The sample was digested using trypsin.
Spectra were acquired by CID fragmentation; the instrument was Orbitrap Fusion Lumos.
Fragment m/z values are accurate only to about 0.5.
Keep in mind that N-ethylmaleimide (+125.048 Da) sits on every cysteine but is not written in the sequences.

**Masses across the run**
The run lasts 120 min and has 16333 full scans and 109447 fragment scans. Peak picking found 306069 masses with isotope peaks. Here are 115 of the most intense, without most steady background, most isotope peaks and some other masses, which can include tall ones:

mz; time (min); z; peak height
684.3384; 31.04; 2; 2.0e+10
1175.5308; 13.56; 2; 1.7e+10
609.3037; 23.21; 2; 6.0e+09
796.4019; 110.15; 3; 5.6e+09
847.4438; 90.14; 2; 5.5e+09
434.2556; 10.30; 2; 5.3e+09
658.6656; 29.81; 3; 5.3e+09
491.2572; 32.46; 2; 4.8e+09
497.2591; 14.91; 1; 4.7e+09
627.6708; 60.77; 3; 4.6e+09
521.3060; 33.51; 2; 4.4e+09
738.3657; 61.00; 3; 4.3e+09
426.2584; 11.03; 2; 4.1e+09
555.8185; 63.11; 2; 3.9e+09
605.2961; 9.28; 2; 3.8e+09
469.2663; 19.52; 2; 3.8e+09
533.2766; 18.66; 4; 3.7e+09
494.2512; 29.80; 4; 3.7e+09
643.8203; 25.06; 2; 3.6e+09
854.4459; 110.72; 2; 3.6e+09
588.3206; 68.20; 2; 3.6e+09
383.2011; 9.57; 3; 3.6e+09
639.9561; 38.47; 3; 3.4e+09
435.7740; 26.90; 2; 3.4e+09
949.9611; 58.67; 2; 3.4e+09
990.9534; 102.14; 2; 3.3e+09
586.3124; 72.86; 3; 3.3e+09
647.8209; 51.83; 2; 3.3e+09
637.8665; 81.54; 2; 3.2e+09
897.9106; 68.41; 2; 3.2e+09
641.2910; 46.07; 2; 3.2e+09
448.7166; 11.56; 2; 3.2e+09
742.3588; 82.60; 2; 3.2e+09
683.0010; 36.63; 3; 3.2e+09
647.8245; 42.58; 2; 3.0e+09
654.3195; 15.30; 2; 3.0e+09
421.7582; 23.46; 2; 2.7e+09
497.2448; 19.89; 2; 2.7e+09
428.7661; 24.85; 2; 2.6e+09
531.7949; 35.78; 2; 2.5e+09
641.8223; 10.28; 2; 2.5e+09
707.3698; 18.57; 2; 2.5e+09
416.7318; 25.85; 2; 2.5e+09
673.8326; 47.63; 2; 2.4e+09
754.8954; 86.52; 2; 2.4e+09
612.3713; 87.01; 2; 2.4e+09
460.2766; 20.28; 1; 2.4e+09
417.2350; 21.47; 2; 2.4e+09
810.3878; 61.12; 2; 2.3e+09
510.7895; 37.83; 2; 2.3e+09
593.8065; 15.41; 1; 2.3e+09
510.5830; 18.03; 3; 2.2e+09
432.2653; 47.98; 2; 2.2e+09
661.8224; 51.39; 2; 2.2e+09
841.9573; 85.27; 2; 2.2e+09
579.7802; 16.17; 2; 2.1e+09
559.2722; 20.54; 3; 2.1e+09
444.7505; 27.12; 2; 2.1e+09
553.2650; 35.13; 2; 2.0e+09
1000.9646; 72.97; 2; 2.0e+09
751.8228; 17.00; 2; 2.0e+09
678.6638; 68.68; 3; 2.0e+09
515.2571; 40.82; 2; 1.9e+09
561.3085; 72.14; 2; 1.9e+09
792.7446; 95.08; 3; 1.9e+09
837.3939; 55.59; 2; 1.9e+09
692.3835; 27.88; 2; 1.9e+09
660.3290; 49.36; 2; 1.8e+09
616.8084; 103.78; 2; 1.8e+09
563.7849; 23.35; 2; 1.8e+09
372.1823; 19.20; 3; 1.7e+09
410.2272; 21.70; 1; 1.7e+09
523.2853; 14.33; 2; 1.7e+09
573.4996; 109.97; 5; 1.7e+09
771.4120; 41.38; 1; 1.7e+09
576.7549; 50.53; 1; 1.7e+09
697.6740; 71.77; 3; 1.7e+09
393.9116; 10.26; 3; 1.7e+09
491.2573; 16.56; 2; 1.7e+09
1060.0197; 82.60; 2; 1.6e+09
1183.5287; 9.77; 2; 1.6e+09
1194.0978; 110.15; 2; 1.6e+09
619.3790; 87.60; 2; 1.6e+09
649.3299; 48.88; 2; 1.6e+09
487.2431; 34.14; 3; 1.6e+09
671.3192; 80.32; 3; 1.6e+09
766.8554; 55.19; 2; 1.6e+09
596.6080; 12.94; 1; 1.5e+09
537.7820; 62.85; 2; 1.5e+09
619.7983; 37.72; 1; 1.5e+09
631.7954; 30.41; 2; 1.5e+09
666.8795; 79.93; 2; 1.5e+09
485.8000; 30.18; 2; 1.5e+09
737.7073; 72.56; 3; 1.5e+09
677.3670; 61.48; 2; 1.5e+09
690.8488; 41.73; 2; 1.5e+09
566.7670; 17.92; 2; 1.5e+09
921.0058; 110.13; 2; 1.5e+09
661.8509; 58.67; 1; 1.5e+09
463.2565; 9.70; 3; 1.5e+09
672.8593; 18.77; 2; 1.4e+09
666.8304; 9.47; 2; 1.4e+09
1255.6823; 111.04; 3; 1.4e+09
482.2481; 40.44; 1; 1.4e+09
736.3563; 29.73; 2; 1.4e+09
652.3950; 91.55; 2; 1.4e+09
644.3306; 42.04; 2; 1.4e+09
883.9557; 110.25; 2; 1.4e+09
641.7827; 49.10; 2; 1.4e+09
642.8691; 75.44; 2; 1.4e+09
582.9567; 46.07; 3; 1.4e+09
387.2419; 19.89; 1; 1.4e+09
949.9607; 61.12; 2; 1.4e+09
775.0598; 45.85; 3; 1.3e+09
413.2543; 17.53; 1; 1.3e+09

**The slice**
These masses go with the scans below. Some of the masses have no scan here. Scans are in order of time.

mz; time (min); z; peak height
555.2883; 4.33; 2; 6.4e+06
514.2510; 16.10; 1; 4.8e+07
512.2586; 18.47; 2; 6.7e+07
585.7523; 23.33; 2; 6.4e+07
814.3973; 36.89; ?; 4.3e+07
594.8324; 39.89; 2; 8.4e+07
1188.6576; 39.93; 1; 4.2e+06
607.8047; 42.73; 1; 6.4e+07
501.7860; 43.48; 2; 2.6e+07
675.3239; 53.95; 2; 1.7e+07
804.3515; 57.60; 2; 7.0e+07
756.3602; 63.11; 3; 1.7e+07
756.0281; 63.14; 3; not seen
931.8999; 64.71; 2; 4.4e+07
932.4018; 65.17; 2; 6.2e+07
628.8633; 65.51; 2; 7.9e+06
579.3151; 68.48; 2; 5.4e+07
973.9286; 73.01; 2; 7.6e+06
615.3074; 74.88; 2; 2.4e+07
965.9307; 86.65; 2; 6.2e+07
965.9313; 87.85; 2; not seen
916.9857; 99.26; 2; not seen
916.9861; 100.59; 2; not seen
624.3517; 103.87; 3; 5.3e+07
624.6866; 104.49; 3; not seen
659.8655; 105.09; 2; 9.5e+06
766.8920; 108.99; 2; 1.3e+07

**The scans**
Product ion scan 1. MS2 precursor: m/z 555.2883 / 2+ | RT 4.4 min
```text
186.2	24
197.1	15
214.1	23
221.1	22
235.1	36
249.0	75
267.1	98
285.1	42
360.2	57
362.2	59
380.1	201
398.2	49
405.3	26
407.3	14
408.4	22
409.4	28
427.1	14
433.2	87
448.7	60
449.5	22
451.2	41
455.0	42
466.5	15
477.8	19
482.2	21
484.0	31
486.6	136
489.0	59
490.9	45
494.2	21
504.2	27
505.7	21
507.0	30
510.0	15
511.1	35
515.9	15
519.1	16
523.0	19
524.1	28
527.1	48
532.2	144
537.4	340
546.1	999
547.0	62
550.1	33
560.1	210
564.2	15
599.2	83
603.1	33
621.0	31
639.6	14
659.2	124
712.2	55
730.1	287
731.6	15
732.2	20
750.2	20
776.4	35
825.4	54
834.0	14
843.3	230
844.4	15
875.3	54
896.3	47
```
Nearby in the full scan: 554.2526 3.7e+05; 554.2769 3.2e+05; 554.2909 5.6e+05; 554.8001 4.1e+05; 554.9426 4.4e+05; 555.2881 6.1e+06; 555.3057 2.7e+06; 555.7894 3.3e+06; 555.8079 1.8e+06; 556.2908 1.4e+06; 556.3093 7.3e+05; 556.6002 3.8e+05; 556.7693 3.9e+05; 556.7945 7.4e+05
Annotation:
- 546.1: precursor-18(2+)
- 560.1: b(6)
- 532.2: y(4)-18 or a(6)
- 267.1: b(3)-18
- 825.4: y(7)
- 896.3: y(8)
- 285.1: b(3)
- 550.1: y(4)
- 214.1: b(2)
Likeliest peptide: RGATSSFLDR
Confidence: 35%

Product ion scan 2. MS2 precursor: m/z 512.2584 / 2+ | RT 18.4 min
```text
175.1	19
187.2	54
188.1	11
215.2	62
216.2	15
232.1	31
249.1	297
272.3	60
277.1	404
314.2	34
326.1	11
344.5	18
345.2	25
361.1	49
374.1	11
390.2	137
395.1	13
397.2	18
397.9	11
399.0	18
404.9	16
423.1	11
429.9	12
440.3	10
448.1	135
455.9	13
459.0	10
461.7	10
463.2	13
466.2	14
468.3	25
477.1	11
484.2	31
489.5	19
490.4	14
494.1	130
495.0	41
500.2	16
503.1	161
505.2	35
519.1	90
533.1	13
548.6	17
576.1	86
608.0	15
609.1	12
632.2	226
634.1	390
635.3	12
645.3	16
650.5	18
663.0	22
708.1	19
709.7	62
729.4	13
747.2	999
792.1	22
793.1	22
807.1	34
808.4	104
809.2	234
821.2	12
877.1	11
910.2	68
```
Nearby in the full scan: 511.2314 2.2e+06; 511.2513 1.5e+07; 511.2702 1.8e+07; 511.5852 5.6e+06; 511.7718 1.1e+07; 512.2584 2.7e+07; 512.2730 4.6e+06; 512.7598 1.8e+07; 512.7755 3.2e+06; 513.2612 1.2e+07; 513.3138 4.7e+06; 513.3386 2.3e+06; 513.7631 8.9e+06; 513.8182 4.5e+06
Annotation:
- 747.2: y(7)
- 277.1: b(2)
- 634.1: y(6)
- 249.1: a(2)
- 503.1: precursor-18(2+)
- 390.2: b(3)
- 448.1: y(4)
- 519.1: y(5)
- 576.1: b(5)
- 910.2: y(8)
- 215.2: y(2)-17
- 361.1: y(3)
- 505.2: b(4)
- 232.1: y(2)
- 663.0: b(6)
- 792.1: b(7)
Likeliest peptide: IYLDASEGR
Confidence: 99%

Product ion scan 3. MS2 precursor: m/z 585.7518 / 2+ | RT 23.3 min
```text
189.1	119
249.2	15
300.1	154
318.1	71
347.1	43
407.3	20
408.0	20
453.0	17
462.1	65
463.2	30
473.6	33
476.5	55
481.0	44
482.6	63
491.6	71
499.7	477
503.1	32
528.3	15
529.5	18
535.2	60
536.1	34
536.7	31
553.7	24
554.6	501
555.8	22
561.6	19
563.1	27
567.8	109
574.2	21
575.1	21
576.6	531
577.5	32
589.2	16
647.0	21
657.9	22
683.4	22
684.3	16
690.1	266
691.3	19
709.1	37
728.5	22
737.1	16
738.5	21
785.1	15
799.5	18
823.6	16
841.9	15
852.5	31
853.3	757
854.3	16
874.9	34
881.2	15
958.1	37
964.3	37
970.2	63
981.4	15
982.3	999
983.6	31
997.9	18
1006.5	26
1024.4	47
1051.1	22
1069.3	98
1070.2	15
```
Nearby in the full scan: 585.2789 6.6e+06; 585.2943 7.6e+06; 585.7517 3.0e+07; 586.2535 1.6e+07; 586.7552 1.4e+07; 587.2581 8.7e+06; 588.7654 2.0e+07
Annotation:
- 982.3: y(7)
- 853.3: y(6)
- 576.6: precursor-18(2+)
- 690.1: y(5)
- 300.1: b(3)-18
- 189.1: b(2)
- 1069.3: y(8)
- 491.6: y(7)(2+)
- 318.1: b(3)
- 462.1: y(4)
- 535.2: y(8)(2+)
- 1024.4: b(8)
- 481.0: b(4)
- 347.1: y(3)
- 964.3: y(7)-18
- 709.1: b(5)
- 691.3: y(5) M+1
- 854.3: y(6) M+1
- 1070.2: y(8) M+1
Likeliest peptide: TSEYCDSLK
Confidence: 99%

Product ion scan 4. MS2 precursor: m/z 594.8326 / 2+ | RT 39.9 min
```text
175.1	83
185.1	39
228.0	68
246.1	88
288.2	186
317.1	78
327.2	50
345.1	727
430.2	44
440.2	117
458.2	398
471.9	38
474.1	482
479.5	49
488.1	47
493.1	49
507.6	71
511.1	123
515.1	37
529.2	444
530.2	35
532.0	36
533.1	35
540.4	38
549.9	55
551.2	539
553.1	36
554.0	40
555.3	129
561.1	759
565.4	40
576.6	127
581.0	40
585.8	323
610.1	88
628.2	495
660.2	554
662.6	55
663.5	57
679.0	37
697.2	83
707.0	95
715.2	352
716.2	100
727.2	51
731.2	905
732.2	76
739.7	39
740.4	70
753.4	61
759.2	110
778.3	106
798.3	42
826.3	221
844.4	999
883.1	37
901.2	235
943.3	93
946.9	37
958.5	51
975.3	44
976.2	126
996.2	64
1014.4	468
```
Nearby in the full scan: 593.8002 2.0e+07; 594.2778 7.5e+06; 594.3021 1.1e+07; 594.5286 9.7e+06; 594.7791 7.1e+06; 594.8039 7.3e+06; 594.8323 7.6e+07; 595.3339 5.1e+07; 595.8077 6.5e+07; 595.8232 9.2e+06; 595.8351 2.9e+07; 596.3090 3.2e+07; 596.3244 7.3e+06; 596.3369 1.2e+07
Annotation:
- 844.4: y(8)
- 731.2: y(7)
- 561.1: y(5)
- 345.1: y(3) or b(4)
- 660.2: y(6)
- 551.2: y(11)(2+)
- 628.2: b(7)
- 474.1: y(4)
- 1014.4: y(10)
- 529.2: b(6)
- 458.2: b(5)
- 715.2: b(8)
- 585.8: precursor-18(2+)
- 901.2: b(10)
- 826.3: b(9)-18 or y(8)-18
- 288.2: y(2)
- 511.1: b(6)-18
- 440.2: b(5)-18
- 716.2: b(8) M+1
- 943.3: y(9)
- 246.1: b(3)
- 610.1: b(7)-18
- 175.1: y(1) or b(2)
- 697.2: b(8)-18
- 317.1: a(4)
- 732.2: y(7) M+1
- 228.0: b(3)-18
- 430.2: a(5)
- 530.2: b(6) M+1
Likeliest peptide: SSAVIAVSEGIR
Confidence: 99%

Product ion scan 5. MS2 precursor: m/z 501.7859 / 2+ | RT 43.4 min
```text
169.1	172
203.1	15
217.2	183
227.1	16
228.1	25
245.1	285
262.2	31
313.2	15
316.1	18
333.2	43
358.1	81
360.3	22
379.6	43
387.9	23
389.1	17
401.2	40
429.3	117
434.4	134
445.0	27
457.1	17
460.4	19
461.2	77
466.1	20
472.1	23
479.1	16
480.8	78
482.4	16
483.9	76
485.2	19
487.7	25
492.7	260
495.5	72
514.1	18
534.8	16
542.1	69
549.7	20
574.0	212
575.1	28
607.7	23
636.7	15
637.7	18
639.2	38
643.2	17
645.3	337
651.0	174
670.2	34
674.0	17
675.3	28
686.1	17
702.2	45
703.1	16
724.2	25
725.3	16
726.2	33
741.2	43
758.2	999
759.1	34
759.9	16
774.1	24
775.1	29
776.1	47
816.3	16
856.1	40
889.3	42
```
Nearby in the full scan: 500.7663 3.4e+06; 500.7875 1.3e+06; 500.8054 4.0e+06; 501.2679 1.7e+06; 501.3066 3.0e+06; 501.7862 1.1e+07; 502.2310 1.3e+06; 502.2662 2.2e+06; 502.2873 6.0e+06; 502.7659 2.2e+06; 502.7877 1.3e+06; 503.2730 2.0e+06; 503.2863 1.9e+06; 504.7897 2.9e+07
Annotation:
- 758.2: y(7)
- 645.3: y(6)
- 245.1: b(2)
- 492.7: precursor-18(2+)
- 574.0: y(5)
- 217.2: a(2)
- 429.3: b(4)
- 358.1: b(3)
- 461.2: y(4)
- 542.1: b(5)
- 333.2: y(3)
- 379.6: y(7)(2+)
- 889.3: y(8)
- 401.2: a(4)
- 670.2: b(6)
- 759.1: y(7) M+1
- 262.2: y(2)
- 575.1: y(5) M+1
- 445.0: y(8)(2+)
- 724.2: b(7)-17
Likeliest peptide: LMLAIQADK
Confidence: 99%

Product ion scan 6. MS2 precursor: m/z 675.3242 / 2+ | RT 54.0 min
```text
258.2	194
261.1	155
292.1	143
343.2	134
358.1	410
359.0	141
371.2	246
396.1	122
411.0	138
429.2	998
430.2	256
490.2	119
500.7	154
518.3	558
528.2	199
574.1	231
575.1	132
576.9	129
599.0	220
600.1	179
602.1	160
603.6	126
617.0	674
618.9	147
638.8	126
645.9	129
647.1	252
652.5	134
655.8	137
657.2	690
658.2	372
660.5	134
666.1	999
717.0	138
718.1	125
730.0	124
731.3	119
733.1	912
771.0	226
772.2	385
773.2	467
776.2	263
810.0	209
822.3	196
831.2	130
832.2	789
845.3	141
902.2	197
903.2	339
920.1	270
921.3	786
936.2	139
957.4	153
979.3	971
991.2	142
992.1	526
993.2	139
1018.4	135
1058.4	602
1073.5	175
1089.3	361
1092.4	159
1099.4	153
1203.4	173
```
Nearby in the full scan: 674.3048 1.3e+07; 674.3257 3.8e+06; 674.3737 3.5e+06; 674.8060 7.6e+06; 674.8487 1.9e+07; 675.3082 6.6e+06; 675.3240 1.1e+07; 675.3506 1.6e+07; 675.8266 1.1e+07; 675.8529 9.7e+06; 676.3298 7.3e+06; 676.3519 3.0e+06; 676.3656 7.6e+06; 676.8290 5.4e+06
Annotation:
- 666.1: precursor-18(2+)
- 979.3: y(8)
- 733.1: y(6)
- 832.2: y(7)
- 617.0: b(6)
- 518.3: b(5)
- 371.2: b(4)
- 902.2: b(8)
- 1203.4: b(11)
- 1092.4: y(9)
- 490.2: a(5) or y(8)(2+)
Likeliest peptide: AGEIFVGCATEK
Confidence: 85%

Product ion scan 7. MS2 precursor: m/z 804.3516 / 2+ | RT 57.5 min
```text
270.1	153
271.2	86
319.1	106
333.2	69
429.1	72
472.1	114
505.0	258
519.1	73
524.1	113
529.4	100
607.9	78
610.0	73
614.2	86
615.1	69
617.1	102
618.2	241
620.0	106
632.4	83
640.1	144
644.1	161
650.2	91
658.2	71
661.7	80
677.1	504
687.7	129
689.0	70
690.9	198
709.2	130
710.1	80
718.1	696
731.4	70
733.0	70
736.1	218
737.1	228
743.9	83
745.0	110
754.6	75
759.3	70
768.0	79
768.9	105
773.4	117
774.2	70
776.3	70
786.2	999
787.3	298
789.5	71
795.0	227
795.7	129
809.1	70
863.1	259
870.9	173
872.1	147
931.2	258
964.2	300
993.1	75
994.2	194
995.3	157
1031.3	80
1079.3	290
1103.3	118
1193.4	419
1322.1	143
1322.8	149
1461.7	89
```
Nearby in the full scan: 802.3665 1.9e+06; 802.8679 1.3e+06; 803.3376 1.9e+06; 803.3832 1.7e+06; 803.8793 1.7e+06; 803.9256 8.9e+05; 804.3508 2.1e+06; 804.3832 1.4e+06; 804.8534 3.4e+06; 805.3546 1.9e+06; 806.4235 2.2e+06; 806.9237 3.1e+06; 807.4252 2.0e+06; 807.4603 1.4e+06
Annotation:
- 718.1: y(12)(2+)
- 677.1: y(6)
- 1193.4: y(10)
- 964.2: y(8)
- 1079.3: y(9)
- 863.1: y(7)
- 931.2: b(8)
- 505.0: y(4)
- 795.0: precursor-18(2+)
- 644.1: b(6)
- 1322.1: y(11)
- 1103.3: b(10)
- 620.0: y(5)
- 319.1: y(3)
- 661.7: y(11)(2+)
Likeliest peptide: TALENDTWGDWGDK
Confidence: 99%

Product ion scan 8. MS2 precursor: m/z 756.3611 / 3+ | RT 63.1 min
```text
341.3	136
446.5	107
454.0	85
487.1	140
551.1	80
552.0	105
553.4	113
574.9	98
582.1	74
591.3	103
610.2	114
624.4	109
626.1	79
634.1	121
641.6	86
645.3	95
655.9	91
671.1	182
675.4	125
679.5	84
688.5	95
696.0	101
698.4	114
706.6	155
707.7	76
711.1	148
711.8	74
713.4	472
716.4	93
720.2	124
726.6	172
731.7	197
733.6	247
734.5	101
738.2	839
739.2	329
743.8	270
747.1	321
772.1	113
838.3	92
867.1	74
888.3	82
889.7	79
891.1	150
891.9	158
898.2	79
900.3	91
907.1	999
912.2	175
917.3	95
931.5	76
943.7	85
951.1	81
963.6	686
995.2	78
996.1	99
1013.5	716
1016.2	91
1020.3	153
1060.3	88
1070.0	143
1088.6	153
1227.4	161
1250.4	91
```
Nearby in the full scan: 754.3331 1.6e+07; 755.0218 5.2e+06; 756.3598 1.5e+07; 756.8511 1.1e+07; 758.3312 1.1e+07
Annotation:
- 907.1: y(16)(2+)
- 963.6: y(17)(2+)
- 713.4: y(19)(3+)
- 733.6: y(13)(2+)
- 1020.3: y(8)
- 1070.0: y(19)(2+)
- 341.3: b(4)
- 675.4: y(5)
- 688.5: b(14)(2+) or b(7)
- 1250.4: y(10)
- 1016.2: b(19)-18(2+)
- 679.5: b(14)-18(2+)
- 626.1: y(10)(2+)
Likeliest peptide: GAIVIPHLGASTEESEDNCAK as its M+1 isotope
Confidence: 99%

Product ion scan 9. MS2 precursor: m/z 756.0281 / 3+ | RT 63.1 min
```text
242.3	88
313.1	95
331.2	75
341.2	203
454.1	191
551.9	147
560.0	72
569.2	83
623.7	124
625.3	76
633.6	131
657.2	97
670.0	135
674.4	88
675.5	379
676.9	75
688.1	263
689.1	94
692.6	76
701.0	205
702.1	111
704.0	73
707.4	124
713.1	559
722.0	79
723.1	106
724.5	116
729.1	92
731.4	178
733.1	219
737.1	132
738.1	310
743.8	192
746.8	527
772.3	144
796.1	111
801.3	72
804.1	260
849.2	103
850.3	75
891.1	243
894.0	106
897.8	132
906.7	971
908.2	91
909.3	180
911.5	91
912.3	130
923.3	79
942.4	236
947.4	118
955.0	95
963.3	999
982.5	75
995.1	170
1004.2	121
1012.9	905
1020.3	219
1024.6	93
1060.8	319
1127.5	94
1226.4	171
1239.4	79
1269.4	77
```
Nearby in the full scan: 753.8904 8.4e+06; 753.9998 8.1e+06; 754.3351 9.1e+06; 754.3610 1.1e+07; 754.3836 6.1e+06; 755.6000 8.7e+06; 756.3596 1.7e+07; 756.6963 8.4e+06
Annotation:
- 963.3: y(17)(2+)
- 906.7: y(16)(2+)
- 1012.9: y(18)(2+)
- 713.1: y(19)(3+)
- 675.5: y(18)(3+)
- 1060.8: b(20)(2+)
- 688.1: b(7) or b(14)(2+)
- 804.1: y(6)
- 891.1: y(7)
- 733.1: y(13)(2+)
- 1020.3: y(8)
- 341.2: b(4)
- 454.1: b(5)
- 737.1: y(20)(3+)
- 623.7: b(13)(2+)
- 796.1: b(16)(2+)
- 313.1: a(4)
- 801.3: b(8)
- 560.0: y(4)
Likeliest peptide: GAIVIPHLGASTEESEDNCAK
Confidence: 99%

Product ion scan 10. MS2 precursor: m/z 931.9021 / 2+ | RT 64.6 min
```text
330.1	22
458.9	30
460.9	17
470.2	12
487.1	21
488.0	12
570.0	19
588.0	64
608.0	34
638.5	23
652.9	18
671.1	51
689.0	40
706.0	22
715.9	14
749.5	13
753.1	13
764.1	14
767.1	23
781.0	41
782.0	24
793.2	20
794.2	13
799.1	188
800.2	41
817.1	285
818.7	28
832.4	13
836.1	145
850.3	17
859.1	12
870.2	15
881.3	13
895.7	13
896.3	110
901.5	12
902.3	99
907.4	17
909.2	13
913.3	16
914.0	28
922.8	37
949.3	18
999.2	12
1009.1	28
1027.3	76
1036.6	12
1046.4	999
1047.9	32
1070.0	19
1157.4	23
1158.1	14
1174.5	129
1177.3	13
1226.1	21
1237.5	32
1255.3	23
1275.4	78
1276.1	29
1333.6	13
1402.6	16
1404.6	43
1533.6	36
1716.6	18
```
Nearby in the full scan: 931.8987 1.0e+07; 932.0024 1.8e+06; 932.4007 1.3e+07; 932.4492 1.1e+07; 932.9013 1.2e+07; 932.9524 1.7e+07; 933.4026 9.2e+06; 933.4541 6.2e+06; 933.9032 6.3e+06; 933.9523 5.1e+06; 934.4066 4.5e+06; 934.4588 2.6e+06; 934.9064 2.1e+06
Annotation:
- 1046.4: y(8)
- 817.1: b(6)
- 799.1: b(6)-18
- 836.1: y(6)
- 1174.5: y(9)
- 896.3: b(7)-18
- 1275.4: y(10)
- 1027.3: b(8)
- 588.0: b(4)
- 671.1: b(5)-18
- 1404.6: y(11)
- 689.0: b(5)
- 922.8: precursor-18(2+)
- 1533.6: y(12)
- 608.0: y(5)
- 1237.5: b(9)-18
- 458.9: b(3)
- 1009.1: b(8)-18
- 914.0: b(7)
- 1157.4: y(9)-17
- 638.5: y(10)(2+)
- 767.1: y(12)(2+)
- 1255.3: b(9)
- 330.1: b(2)
Likeliest peptide: TCEETQPICFENAK
Confidence: 99%

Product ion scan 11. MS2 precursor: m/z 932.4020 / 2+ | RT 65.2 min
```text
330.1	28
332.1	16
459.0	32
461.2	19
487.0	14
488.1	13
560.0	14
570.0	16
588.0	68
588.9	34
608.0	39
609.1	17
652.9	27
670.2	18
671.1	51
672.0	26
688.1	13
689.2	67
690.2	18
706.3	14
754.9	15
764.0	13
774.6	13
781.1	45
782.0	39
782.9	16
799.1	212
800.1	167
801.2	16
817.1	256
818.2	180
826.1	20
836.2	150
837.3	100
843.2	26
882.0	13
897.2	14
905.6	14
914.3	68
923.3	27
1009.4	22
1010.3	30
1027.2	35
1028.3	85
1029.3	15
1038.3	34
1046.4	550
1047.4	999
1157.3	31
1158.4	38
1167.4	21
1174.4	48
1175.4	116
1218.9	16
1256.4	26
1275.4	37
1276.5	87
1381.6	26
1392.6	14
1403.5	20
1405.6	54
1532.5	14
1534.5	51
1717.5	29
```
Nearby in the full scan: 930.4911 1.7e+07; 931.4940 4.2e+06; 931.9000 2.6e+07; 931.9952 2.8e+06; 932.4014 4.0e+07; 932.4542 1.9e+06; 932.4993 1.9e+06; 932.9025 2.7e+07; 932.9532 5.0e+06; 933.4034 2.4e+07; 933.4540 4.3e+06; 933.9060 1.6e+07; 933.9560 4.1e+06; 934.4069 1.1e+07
Compared with scan 10, this peptide measures about 1.00 Da heavier. Recurring here: scan 10's b(2), b(3), b(4), b(5), y(6) and y(8).
Annotation:
- 1046.4: y(8)
- 836.2: y(6)
- 1175.4: y(9)
- 837.3: y(6) M+1
- 1276.5: y(10)
- 1028.3: b(8)
- 588.0: b(4)
- 689.2: b(5)
- 1405.6: y(11)
- 671.1: b(5)-18
- 1534.5: y(12)
- 1158.4: y(9)-17
- 588.9: b(4) M+1
- 459.0: b(3)
- 1157.3: y(9)-18
- 1010.3: b(8)-18
- 1717.5: b(13)
- 330.1: b(2)
- 923.3: precursor-18(2+)
- 1256.4: b(9)
- 672.0: b(5)-18 M+1
- 1403.5: b(10)
- 461.2: y(4)
- 690.2: b(5) M+1
- 332.1: y(3)
- 897.2: b(7)-18
- 1532.5: b(11)
Likeliest peptide: TCEETQ(deam)PICFENAK
Confidence: 80%
Not ruled out: TCEETQPICFENAK as its M+1 isotope (10%)
A deamidated peptide is hard to tell from a heavier isotope of the unmodified one.

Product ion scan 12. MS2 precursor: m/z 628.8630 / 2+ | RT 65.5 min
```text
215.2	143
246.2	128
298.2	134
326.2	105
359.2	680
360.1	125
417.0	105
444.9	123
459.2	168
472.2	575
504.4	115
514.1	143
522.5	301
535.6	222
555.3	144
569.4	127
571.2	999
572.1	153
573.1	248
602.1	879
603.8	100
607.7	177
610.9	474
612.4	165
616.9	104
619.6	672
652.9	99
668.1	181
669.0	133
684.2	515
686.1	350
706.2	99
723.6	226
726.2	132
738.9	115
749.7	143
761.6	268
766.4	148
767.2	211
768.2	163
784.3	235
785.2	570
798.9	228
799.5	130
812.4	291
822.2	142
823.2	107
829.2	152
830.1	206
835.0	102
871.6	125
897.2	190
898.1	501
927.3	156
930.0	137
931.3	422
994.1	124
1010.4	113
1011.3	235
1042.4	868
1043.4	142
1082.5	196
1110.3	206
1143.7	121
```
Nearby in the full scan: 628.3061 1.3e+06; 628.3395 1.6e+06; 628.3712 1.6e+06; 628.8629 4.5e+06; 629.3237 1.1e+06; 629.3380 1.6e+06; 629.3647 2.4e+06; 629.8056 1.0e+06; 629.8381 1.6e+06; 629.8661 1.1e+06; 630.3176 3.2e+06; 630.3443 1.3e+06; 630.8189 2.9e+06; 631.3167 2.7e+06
Annotation:
- 571.2: y(5)
- 1042.4: y(9)
- 359.2: y(3)
- 619.6: precursor-18(2+)
- 472.2: y(4)
- 785.2: b(7)
- 684.2: y(6)
- 898.1: b(8)
- 686.1: b(6)
- 812.4: y(7)
- 573.1: b(5)
- 1011.3: b(9)
- 767.2: b(7)-18
- 1082.5: b(10)
- 668.1: b(6)-18
- 927.3: y(8)
- 572.1: y(5) M+1
- 215.2: b(2)
- 1043.4: y(9) M+1
- 246.2: y(2)
- 360.1: y(3) M+1
- 444.9: b(4)
- 417.0: a(4)
Likeliest peptide: LTDDQIVILAR
Confidence: 99%

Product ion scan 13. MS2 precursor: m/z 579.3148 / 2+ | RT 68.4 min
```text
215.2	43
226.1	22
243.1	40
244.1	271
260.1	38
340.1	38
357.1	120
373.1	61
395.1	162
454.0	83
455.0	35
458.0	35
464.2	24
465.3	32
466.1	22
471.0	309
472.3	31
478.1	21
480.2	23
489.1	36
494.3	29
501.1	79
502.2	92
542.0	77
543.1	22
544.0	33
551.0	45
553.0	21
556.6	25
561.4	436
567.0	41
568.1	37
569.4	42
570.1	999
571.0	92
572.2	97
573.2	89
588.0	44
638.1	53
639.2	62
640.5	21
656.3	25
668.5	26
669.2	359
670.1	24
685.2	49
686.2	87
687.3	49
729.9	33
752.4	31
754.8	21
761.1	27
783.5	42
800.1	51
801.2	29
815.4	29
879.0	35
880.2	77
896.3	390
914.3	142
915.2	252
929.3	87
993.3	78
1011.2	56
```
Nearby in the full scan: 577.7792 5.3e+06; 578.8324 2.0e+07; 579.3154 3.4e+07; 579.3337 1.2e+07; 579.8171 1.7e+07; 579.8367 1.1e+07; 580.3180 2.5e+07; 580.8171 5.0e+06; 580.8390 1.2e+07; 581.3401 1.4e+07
Annotation:
- 896.3: b(8)-18
- 669.2: y(6)
- 471.0: y(4)
- 244.1: y(2)
- 915.2: y(8)
- 914.3: b(8)
- 357.1: y(3)
- 454.0: y(4)-17
- 993.3: b(9)-18
- 800.1: y(7)
- 588.0: b(5)
- 489.1: b(4)
- 455.0: y(4)-17 M+1
- 670.1: y(6) M+1
Likeliest peptide: EIDMVVNIPK
Confidence: 99%

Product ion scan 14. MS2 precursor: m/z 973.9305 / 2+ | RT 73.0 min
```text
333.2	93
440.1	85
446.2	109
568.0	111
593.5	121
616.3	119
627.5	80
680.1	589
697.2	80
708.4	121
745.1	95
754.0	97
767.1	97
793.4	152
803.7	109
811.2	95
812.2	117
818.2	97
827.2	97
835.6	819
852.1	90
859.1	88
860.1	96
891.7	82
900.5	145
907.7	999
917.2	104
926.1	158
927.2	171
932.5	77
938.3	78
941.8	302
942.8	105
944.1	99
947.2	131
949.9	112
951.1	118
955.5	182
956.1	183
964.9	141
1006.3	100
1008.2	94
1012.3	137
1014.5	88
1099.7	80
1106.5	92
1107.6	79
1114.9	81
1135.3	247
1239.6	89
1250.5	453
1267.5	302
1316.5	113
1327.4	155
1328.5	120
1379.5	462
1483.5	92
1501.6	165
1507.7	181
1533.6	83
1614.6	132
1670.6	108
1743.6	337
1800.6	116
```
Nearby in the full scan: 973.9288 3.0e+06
Annotation:
- 907.7: y(8)
- 835.6: y(13)(2+)
- 680.1: y(6)
- 1379.5: y(11)
- 1250.5: y(10)
- 1743.6: b(13)
- 1267.5: b(9)
- 1135.3: y(9)
- 1507.7: y(12)
- 1501.6: b(11)
- 793.4: y(7)
- 964.9: precursor-18(2+)
- 1614.6: b(12)
- 593.5: y(5)
- 812.2: b(6)
- 1800.6: b(14)
- 568.0: b(4) or y(9)(2+)
- 446.2: y(4)
- 1670.6: y(13)
- 333.2: y(3)
- 1483.5: b(11)-18
- 440.1: b(3)
- 697.2: b(5)
Likeliest peptide: IYYQEDCNLSM(ox)LEGK
Confidence: 99%

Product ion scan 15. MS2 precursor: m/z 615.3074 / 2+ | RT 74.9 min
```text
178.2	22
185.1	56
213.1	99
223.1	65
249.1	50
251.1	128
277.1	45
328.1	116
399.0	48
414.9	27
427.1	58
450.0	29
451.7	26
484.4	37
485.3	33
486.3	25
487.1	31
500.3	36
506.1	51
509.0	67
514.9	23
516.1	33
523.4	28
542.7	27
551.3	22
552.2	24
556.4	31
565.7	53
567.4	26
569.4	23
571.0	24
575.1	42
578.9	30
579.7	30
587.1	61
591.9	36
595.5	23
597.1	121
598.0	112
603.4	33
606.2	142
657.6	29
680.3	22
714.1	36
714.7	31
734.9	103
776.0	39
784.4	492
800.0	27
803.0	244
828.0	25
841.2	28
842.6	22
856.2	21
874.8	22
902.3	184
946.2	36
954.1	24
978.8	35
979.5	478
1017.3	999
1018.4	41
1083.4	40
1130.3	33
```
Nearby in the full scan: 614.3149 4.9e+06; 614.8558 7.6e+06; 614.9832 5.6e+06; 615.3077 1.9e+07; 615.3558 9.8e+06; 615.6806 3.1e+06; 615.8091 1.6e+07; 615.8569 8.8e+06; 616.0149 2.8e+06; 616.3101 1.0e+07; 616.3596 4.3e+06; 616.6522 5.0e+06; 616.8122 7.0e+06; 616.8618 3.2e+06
Annotation:
- 1017.3: y(8)
- 803.0: y(6)
- 902.3: y(7)
- 606.2: precursor-18(2+)
- 328.1: b(3)
- 213.1: b(2)
- 427.1: b(4)
- 185.1: a(2)
- 399.0: a(4)
- 575.1: y(5)
- 1018.4: y(8) M+1
- 1083.4: b(9)
- 1130.3: y(9)
- 841.2: b(7)
Likeliest peptide: VLDVCDALEK
Confidence: 99%

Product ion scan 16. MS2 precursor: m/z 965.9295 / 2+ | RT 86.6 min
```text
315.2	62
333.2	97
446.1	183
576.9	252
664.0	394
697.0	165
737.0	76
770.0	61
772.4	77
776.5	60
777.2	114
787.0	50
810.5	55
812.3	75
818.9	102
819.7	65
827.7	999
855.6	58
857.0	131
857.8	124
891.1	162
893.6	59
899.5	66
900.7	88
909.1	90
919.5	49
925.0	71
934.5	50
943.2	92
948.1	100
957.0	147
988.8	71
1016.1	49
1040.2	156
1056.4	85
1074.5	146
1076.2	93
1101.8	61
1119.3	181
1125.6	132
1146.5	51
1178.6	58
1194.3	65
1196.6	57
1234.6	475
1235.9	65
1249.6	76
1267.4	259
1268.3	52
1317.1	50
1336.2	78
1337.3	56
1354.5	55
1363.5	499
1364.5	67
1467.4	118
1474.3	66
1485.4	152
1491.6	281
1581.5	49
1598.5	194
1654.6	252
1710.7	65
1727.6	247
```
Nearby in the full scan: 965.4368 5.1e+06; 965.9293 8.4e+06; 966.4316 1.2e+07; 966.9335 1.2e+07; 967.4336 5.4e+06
Relative to scan 14, the neutral mass is about 16.00 Da lighter. The peaks in common include scan 14's b(5), b(6), b(9), y(3) and y(4). Shifted by that mass: that scan's b(11) to 1485.4, b(12) to 1598.5, b(13) to 1727.6, y(6) to 664.0, y(7) to 777.2.
Annotation:
- 827.7: y(13)(2+)
- 1363.5: y(11)
- 1234.6: y(10)
- 664.0: y(6)
- 1491.6: y(12)
- 1267.4: b(9)
- 1654.6: y(13)
- 576.9: y(5)
- 1727.6: b(13)
- 1598.5: b(12)
- 446.1: y(4)
- 1119.3: y(9)
- 697.0: b(5)
- 1040.2: b(7)
- 1485.4: b(11)
- 957.0: precursor-18(2+)
- 1467.4: b(11)-18
- 777.2: y(7)
- 818.9: y(13)-18(2+)
- 333.2: y(3)
- 909.1: y(14)(2+)
- 812.3: b(6)
- 1364.5: y(11) M+1
- 1354.5: b(10)
- 1268.3: b(9) M+1
- 1581.5: b(12)-17
Likeliest peptide: IYYQEDCNLSMLEGK
Confidence: 99%

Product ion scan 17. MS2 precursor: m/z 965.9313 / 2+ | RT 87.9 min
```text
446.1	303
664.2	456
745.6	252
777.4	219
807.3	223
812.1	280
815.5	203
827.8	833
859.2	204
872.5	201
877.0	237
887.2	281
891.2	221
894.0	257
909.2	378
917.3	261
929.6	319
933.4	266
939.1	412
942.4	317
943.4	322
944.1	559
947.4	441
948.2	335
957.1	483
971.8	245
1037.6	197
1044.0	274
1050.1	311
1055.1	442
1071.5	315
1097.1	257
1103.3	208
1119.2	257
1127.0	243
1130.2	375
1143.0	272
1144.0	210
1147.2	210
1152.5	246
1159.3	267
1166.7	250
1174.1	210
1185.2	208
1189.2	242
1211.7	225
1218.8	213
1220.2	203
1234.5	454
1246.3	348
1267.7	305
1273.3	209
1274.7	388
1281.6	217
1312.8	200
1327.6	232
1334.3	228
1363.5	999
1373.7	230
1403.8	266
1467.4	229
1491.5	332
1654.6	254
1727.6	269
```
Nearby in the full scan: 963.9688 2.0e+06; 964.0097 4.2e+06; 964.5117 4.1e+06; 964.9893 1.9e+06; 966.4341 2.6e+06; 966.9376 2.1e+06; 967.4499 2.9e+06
Same precursor as scan 16. Shared peaks include that scan's y(7), y(9), y(10), y(11), y(12), y(13), y(13)(2+) and y(14)(2+).
Annotation:
- 1363.5: y(11)
- 827.8: y(13)(2+)
- 957.1: precursor-18(2+)
- 664.2: y(6)
- 1234.5: y(10)
- 909.2: y(14)(2+)
- 1491.5: y(12)
- 446.1: y(4)
- 812.1: b(6)
- 1727.6: b(13)
- 1119.2: y(9)
- 1654.6: y(13)
- 1467.4: b(11)-18
- 891.2: y(8)
- 777.4: y(7)
Likeliest peptide: IYYQEDCNLSMLEGK
Confidence: 99%

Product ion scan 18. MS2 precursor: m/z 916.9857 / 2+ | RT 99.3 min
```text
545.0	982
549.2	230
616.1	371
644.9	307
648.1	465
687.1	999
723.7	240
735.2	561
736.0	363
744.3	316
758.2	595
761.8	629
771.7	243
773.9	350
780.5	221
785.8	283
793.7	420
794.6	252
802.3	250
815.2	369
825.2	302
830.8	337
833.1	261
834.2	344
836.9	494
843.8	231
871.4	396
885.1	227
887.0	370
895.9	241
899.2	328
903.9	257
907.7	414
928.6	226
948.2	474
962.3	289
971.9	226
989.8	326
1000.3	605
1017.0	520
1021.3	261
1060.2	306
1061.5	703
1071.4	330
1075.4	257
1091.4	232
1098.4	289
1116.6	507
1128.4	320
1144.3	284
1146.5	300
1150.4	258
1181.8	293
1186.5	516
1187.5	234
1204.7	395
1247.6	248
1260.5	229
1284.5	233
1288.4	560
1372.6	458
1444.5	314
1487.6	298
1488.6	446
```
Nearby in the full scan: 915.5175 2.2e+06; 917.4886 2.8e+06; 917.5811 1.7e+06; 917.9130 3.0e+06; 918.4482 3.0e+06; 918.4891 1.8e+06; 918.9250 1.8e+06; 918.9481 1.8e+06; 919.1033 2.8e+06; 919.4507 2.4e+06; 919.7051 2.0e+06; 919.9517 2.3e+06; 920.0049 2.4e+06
Annotation:
- 687.1: y(7)
- 545.0: y(5)
- 1000.3: y(10)
- 758.2: y(8)
- 1288.4: b(13)
- 1186.5: y(12)
- 793.7: y(16)(2+)
- 907.7: precursor-18(2+)
- 871.4: y(9)
- 616.1: y(6)
- 815.2: b(8)-18
- 1071.4: y(11)
- 744.3: y(15)(2+)
- 1444.5: b(15)
- 1146.5: b(11)
- 1487.6: y(15)
- 962.3: b(9)
- 833.1: b(8)
- 1075.4: b(10)
- 1187.5: y(12) M+1
Likeliest peptide: FVVETADAEIAAAGVELK
Confidence: 99%

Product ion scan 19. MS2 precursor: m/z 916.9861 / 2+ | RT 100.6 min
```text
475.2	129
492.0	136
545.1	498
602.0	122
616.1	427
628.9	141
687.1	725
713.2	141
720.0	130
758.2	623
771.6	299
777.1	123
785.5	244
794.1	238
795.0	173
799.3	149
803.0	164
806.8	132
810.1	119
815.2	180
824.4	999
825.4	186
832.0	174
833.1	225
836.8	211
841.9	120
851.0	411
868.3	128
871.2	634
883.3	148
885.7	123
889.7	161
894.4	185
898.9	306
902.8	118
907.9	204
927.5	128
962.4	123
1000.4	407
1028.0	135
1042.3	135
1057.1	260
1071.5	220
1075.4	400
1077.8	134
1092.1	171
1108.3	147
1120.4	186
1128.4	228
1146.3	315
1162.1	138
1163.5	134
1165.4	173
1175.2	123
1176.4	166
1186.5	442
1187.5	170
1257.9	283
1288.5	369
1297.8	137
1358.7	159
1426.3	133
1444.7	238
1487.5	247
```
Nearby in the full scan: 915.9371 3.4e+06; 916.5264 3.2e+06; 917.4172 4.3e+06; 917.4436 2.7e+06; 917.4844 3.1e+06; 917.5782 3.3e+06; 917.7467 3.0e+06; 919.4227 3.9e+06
The same precursor as scan 18. The peaks in common include that scan's y(6), y(7), y(8), y(9), y(10), y(11), y(12) and y(15).
Annotation:
- 687.1: y(7)
- 871.2: y(9)
- 758.2: y(8)
- 545.1: y(5)
- 1186.5: y(12)
- 616.1: y(6)
- 1000.4: y(10)
- 1075.4: b(10)
- 1288.5: b(13)
- 1146.3: b(11)
- 1487.5: y(15)
- 1444.7: b(15)
- 1128.4: b(11)-18
- 833.1: b(8)
- 1071.5: y(11)
- 907.9: precursor-18(2+)
- 815.2: b(8)-18
- 1187.5: y(12) M+1
- 1358.7: y(14)
- 475.2: b(4)
- 962.4: b(9)
Likeliest peptide: FVVETADAEIAAAGVELK
Confidence: 99%

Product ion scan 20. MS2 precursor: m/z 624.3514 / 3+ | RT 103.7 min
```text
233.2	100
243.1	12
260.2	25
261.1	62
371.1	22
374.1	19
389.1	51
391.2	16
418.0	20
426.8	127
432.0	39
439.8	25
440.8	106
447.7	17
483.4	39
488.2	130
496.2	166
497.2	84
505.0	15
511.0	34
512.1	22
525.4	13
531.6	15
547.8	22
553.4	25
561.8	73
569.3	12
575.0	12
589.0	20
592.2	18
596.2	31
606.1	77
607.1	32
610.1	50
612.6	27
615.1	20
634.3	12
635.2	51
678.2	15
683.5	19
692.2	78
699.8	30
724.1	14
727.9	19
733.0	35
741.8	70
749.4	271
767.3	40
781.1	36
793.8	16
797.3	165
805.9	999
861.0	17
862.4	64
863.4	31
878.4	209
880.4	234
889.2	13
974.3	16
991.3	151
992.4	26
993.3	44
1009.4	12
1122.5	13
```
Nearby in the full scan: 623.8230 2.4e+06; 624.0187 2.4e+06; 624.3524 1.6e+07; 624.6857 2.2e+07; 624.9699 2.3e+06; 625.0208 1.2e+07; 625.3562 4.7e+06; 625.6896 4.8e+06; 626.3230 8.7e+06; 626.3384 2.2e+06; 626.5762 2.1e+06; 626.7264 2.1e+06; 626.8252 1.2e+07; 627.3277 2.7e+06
Annotation:
- 805.9: y(14)(2+)
- 749.4: y(6) or y(13)(2+)
- 880.4: b(8)
- 878.4: y(7)
- 496.2: y(8)(2+)
- 991.3: y(8)
- 488.2: y(4)
- 440.8: b(8)(2+)
- 233.2: a(2)
- 692.2: b(12)(2+)
- 561.8: b(10)(2+)
- 741.8: b(13)(2+)
- 261.1: b(2)
- 635.2: y(5)
- 389.1: y(3)
- 699.8: y(12)(2+)
- 992.4: y(8) M+1
- 439.8: y(7)(2+)
- 260.2: y(2)
- 371.1: y(3)-18
Likeliest peptide: FILVHNGVIENFVELK
Confidence: 99%

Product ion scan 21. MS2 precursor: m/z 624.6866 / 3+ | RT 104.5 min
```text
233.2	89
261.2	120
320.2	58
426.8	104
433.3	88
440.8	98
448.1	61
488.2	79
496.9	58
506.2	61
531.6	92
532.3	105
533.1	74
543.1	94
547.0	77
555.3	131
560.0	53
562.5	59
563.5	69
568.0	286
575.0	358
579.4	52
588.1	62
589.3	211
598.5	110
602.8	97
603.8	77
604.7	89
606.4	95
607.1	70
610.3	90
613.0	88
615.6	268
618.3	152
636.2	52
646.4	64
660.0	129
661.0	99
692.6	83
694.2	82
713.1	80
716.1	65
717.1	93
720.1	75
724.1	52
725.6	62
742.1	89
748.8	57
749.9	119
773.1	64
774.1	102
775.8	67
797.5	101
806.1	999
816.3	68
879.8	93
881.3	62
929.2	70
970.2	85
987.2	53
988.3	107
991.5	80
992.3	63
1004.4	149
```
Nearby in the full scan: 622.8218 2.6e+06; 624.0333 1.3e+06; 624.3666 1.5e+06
Annotation:
- 806.1: y(14)(2+)
- 261.2: b(2)
- 749.9: y(13)(2+)
- 440.8: b(8)(2+)
- 610.3: b(5)
- 233.2: a(2)
- 742.1: b(13)(2+)
- 692.6: b(12)(2+)
- 991.5: y(8)
- 992.3: y(8) M+1
Likeliest peptide: FILVHNGVIENFVELK as its M+1 isotope
Confidence: 98%

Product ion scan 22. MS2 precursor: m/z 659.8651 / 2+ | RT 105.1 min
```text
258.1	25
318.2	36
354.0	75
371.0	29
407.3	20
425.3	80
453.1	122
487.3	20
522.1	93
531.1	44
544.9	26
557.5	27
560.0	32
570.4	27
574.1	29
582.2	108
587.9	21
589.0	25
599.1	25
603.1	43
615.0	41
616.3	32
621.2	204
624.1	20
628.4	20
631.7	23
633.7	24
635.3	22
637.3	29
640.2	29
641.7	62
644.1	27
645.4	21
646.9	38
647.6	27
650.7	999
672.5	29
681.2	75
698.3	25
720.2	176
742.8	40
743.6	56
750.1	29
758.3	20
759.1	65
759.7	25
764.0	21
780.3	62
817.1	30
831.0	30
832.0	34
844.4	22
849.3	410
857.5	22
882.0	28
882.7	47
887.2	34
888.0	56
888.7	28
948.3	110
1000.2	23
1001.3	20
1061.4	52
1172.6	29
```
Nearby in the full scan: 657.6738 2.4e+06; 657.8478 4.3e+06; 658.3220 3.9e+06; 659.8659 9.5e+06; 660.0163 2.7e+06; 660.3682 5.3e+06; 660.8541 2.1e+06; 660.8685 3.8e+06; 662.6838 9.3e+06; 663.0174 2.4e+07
Annotation:
- 650.7: precursor-18(2+)
- 849.3: y(7)
- 621.2: y(5)
- 720.2: y(6)
- 453.1: b(4)-17
- 948.3: y(8)
- 582.2: b(5)-17
- 522.1: y(4)
- 681.2: b(6)-17
- 354.0: b(3)-17
- 780.3: b(7)-17
- 1061.4: y(9)
- 531.1: y(9)(2+)
- 371.0: b(3)
- 698.3: b(6)
- 599.1: b(5)
- 258.1: b(2)
Likeliest peptide: QELVEVVDFLK
Confidence: 99%

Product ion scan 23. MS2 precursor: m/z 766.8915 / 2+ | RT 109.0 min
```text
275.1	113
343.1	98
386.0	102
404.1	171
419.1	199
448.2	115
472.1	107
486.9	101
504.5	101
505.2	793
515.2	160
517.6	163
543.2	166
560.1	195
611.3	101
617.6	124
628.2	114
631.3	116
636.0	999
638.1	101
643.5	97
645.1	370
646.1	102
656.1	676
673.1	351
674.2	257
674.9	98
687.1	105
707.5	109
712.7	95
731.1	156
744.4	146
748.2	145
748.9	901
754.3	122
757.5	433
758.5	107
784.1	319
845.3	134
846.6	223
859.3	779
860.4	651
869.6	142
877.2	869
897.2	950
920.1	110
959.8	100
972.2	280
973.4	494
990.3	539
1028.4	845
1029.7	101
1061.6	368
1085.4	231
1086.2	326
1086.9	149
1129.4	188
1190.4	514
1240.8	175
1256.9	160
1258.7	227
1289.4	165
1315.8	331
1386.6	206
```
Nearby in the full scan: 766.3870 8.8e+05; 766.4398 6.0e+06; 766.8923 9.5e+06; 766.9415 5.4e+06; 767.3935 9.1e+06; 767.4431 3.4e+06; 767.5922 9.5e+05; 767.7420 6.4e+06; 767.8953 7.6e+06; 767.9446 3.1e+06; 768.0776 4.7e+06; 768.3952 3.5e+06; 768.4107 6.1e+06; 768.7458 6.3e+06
Annotation:
- 636.0: y(6)
- 897.2: b(8)
- 748.9: y(7)
- 877.2: y(8)
- 1028.4: b(9)
- 505.2: y(5)
- 656.1: b(6)
- 990.3: y(9)
- 1190.4: y(11)
- 757.5: precursor-18(2+)
- 645.1: y(12)(2+)
- 1061.6: y(10)
- 784.1: b(7)
- 1386.6: b(13)
- 1129.4: b(10)
- 404.1: y(4)
- 543.2: b(5)
- 1289.4: y(12)
- 515.2: a(5)
- 731.1: y(7)-18
- 628.2: a(6)
- 275.1: y(3)
- 472.1: b(4)
- 386.0: y(4)-18
- 638.1: b(6)-18
- 343.1: b(3)
Likeliest peptide: GWVEALQLMTEGAK
Confidence: 99%

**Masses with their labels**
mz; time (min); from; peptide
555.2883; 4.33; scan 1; RGATSSFLDR (only a guess)
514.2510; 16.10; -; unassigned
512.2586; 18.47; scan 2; IYLDASEGR
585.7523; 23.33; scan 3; TSEYCDSLK
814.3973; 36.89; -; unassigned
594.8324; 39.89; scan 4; SSAVIAVSEGIR
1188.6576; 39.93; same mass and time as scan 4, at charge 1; SSAVIAVSEGIR
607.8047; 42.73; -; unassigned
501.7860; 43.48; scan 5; LMLAIQADK
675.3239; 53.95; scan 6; AGEIFVGCATEK
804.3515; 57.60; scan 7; TALENDTWGDWGDK
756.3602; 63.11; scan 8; GAIVIPHLGASTEESEDNCAK as its M+1 isotope
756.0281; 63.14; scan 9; GAIVIPHLGASTEESEDNCAK
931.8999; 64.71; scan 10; TCEETQPICFENAK
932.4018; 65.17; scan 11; TCEETQ(deam)PICFENAK (uncertain)
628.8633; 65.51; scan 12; LTDDQIVILAR
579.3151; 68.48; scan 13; EIDMVVNIPK
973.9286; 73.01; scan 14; IYYQEDCNLSM(ox)LEGK
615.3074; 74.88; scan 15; VLDVCDALEK
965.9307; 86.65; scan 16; IYYQEDCNLSMLEGK
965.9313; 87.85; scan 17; IYYQEDCNLSMLEGK
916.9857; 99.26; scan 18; FVVETADAEIAAAGVELK
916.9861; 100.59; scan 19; FVVETADAEIAAAGVELK
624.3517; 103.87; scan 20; FILVHNGVIENFVELK
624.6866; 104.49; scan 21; FILVHNGVIENFVELK as its M+1 isotope
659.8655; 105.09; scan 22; QELVEVVDFLK
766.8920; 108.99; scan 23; GWVEALQLMTEGAK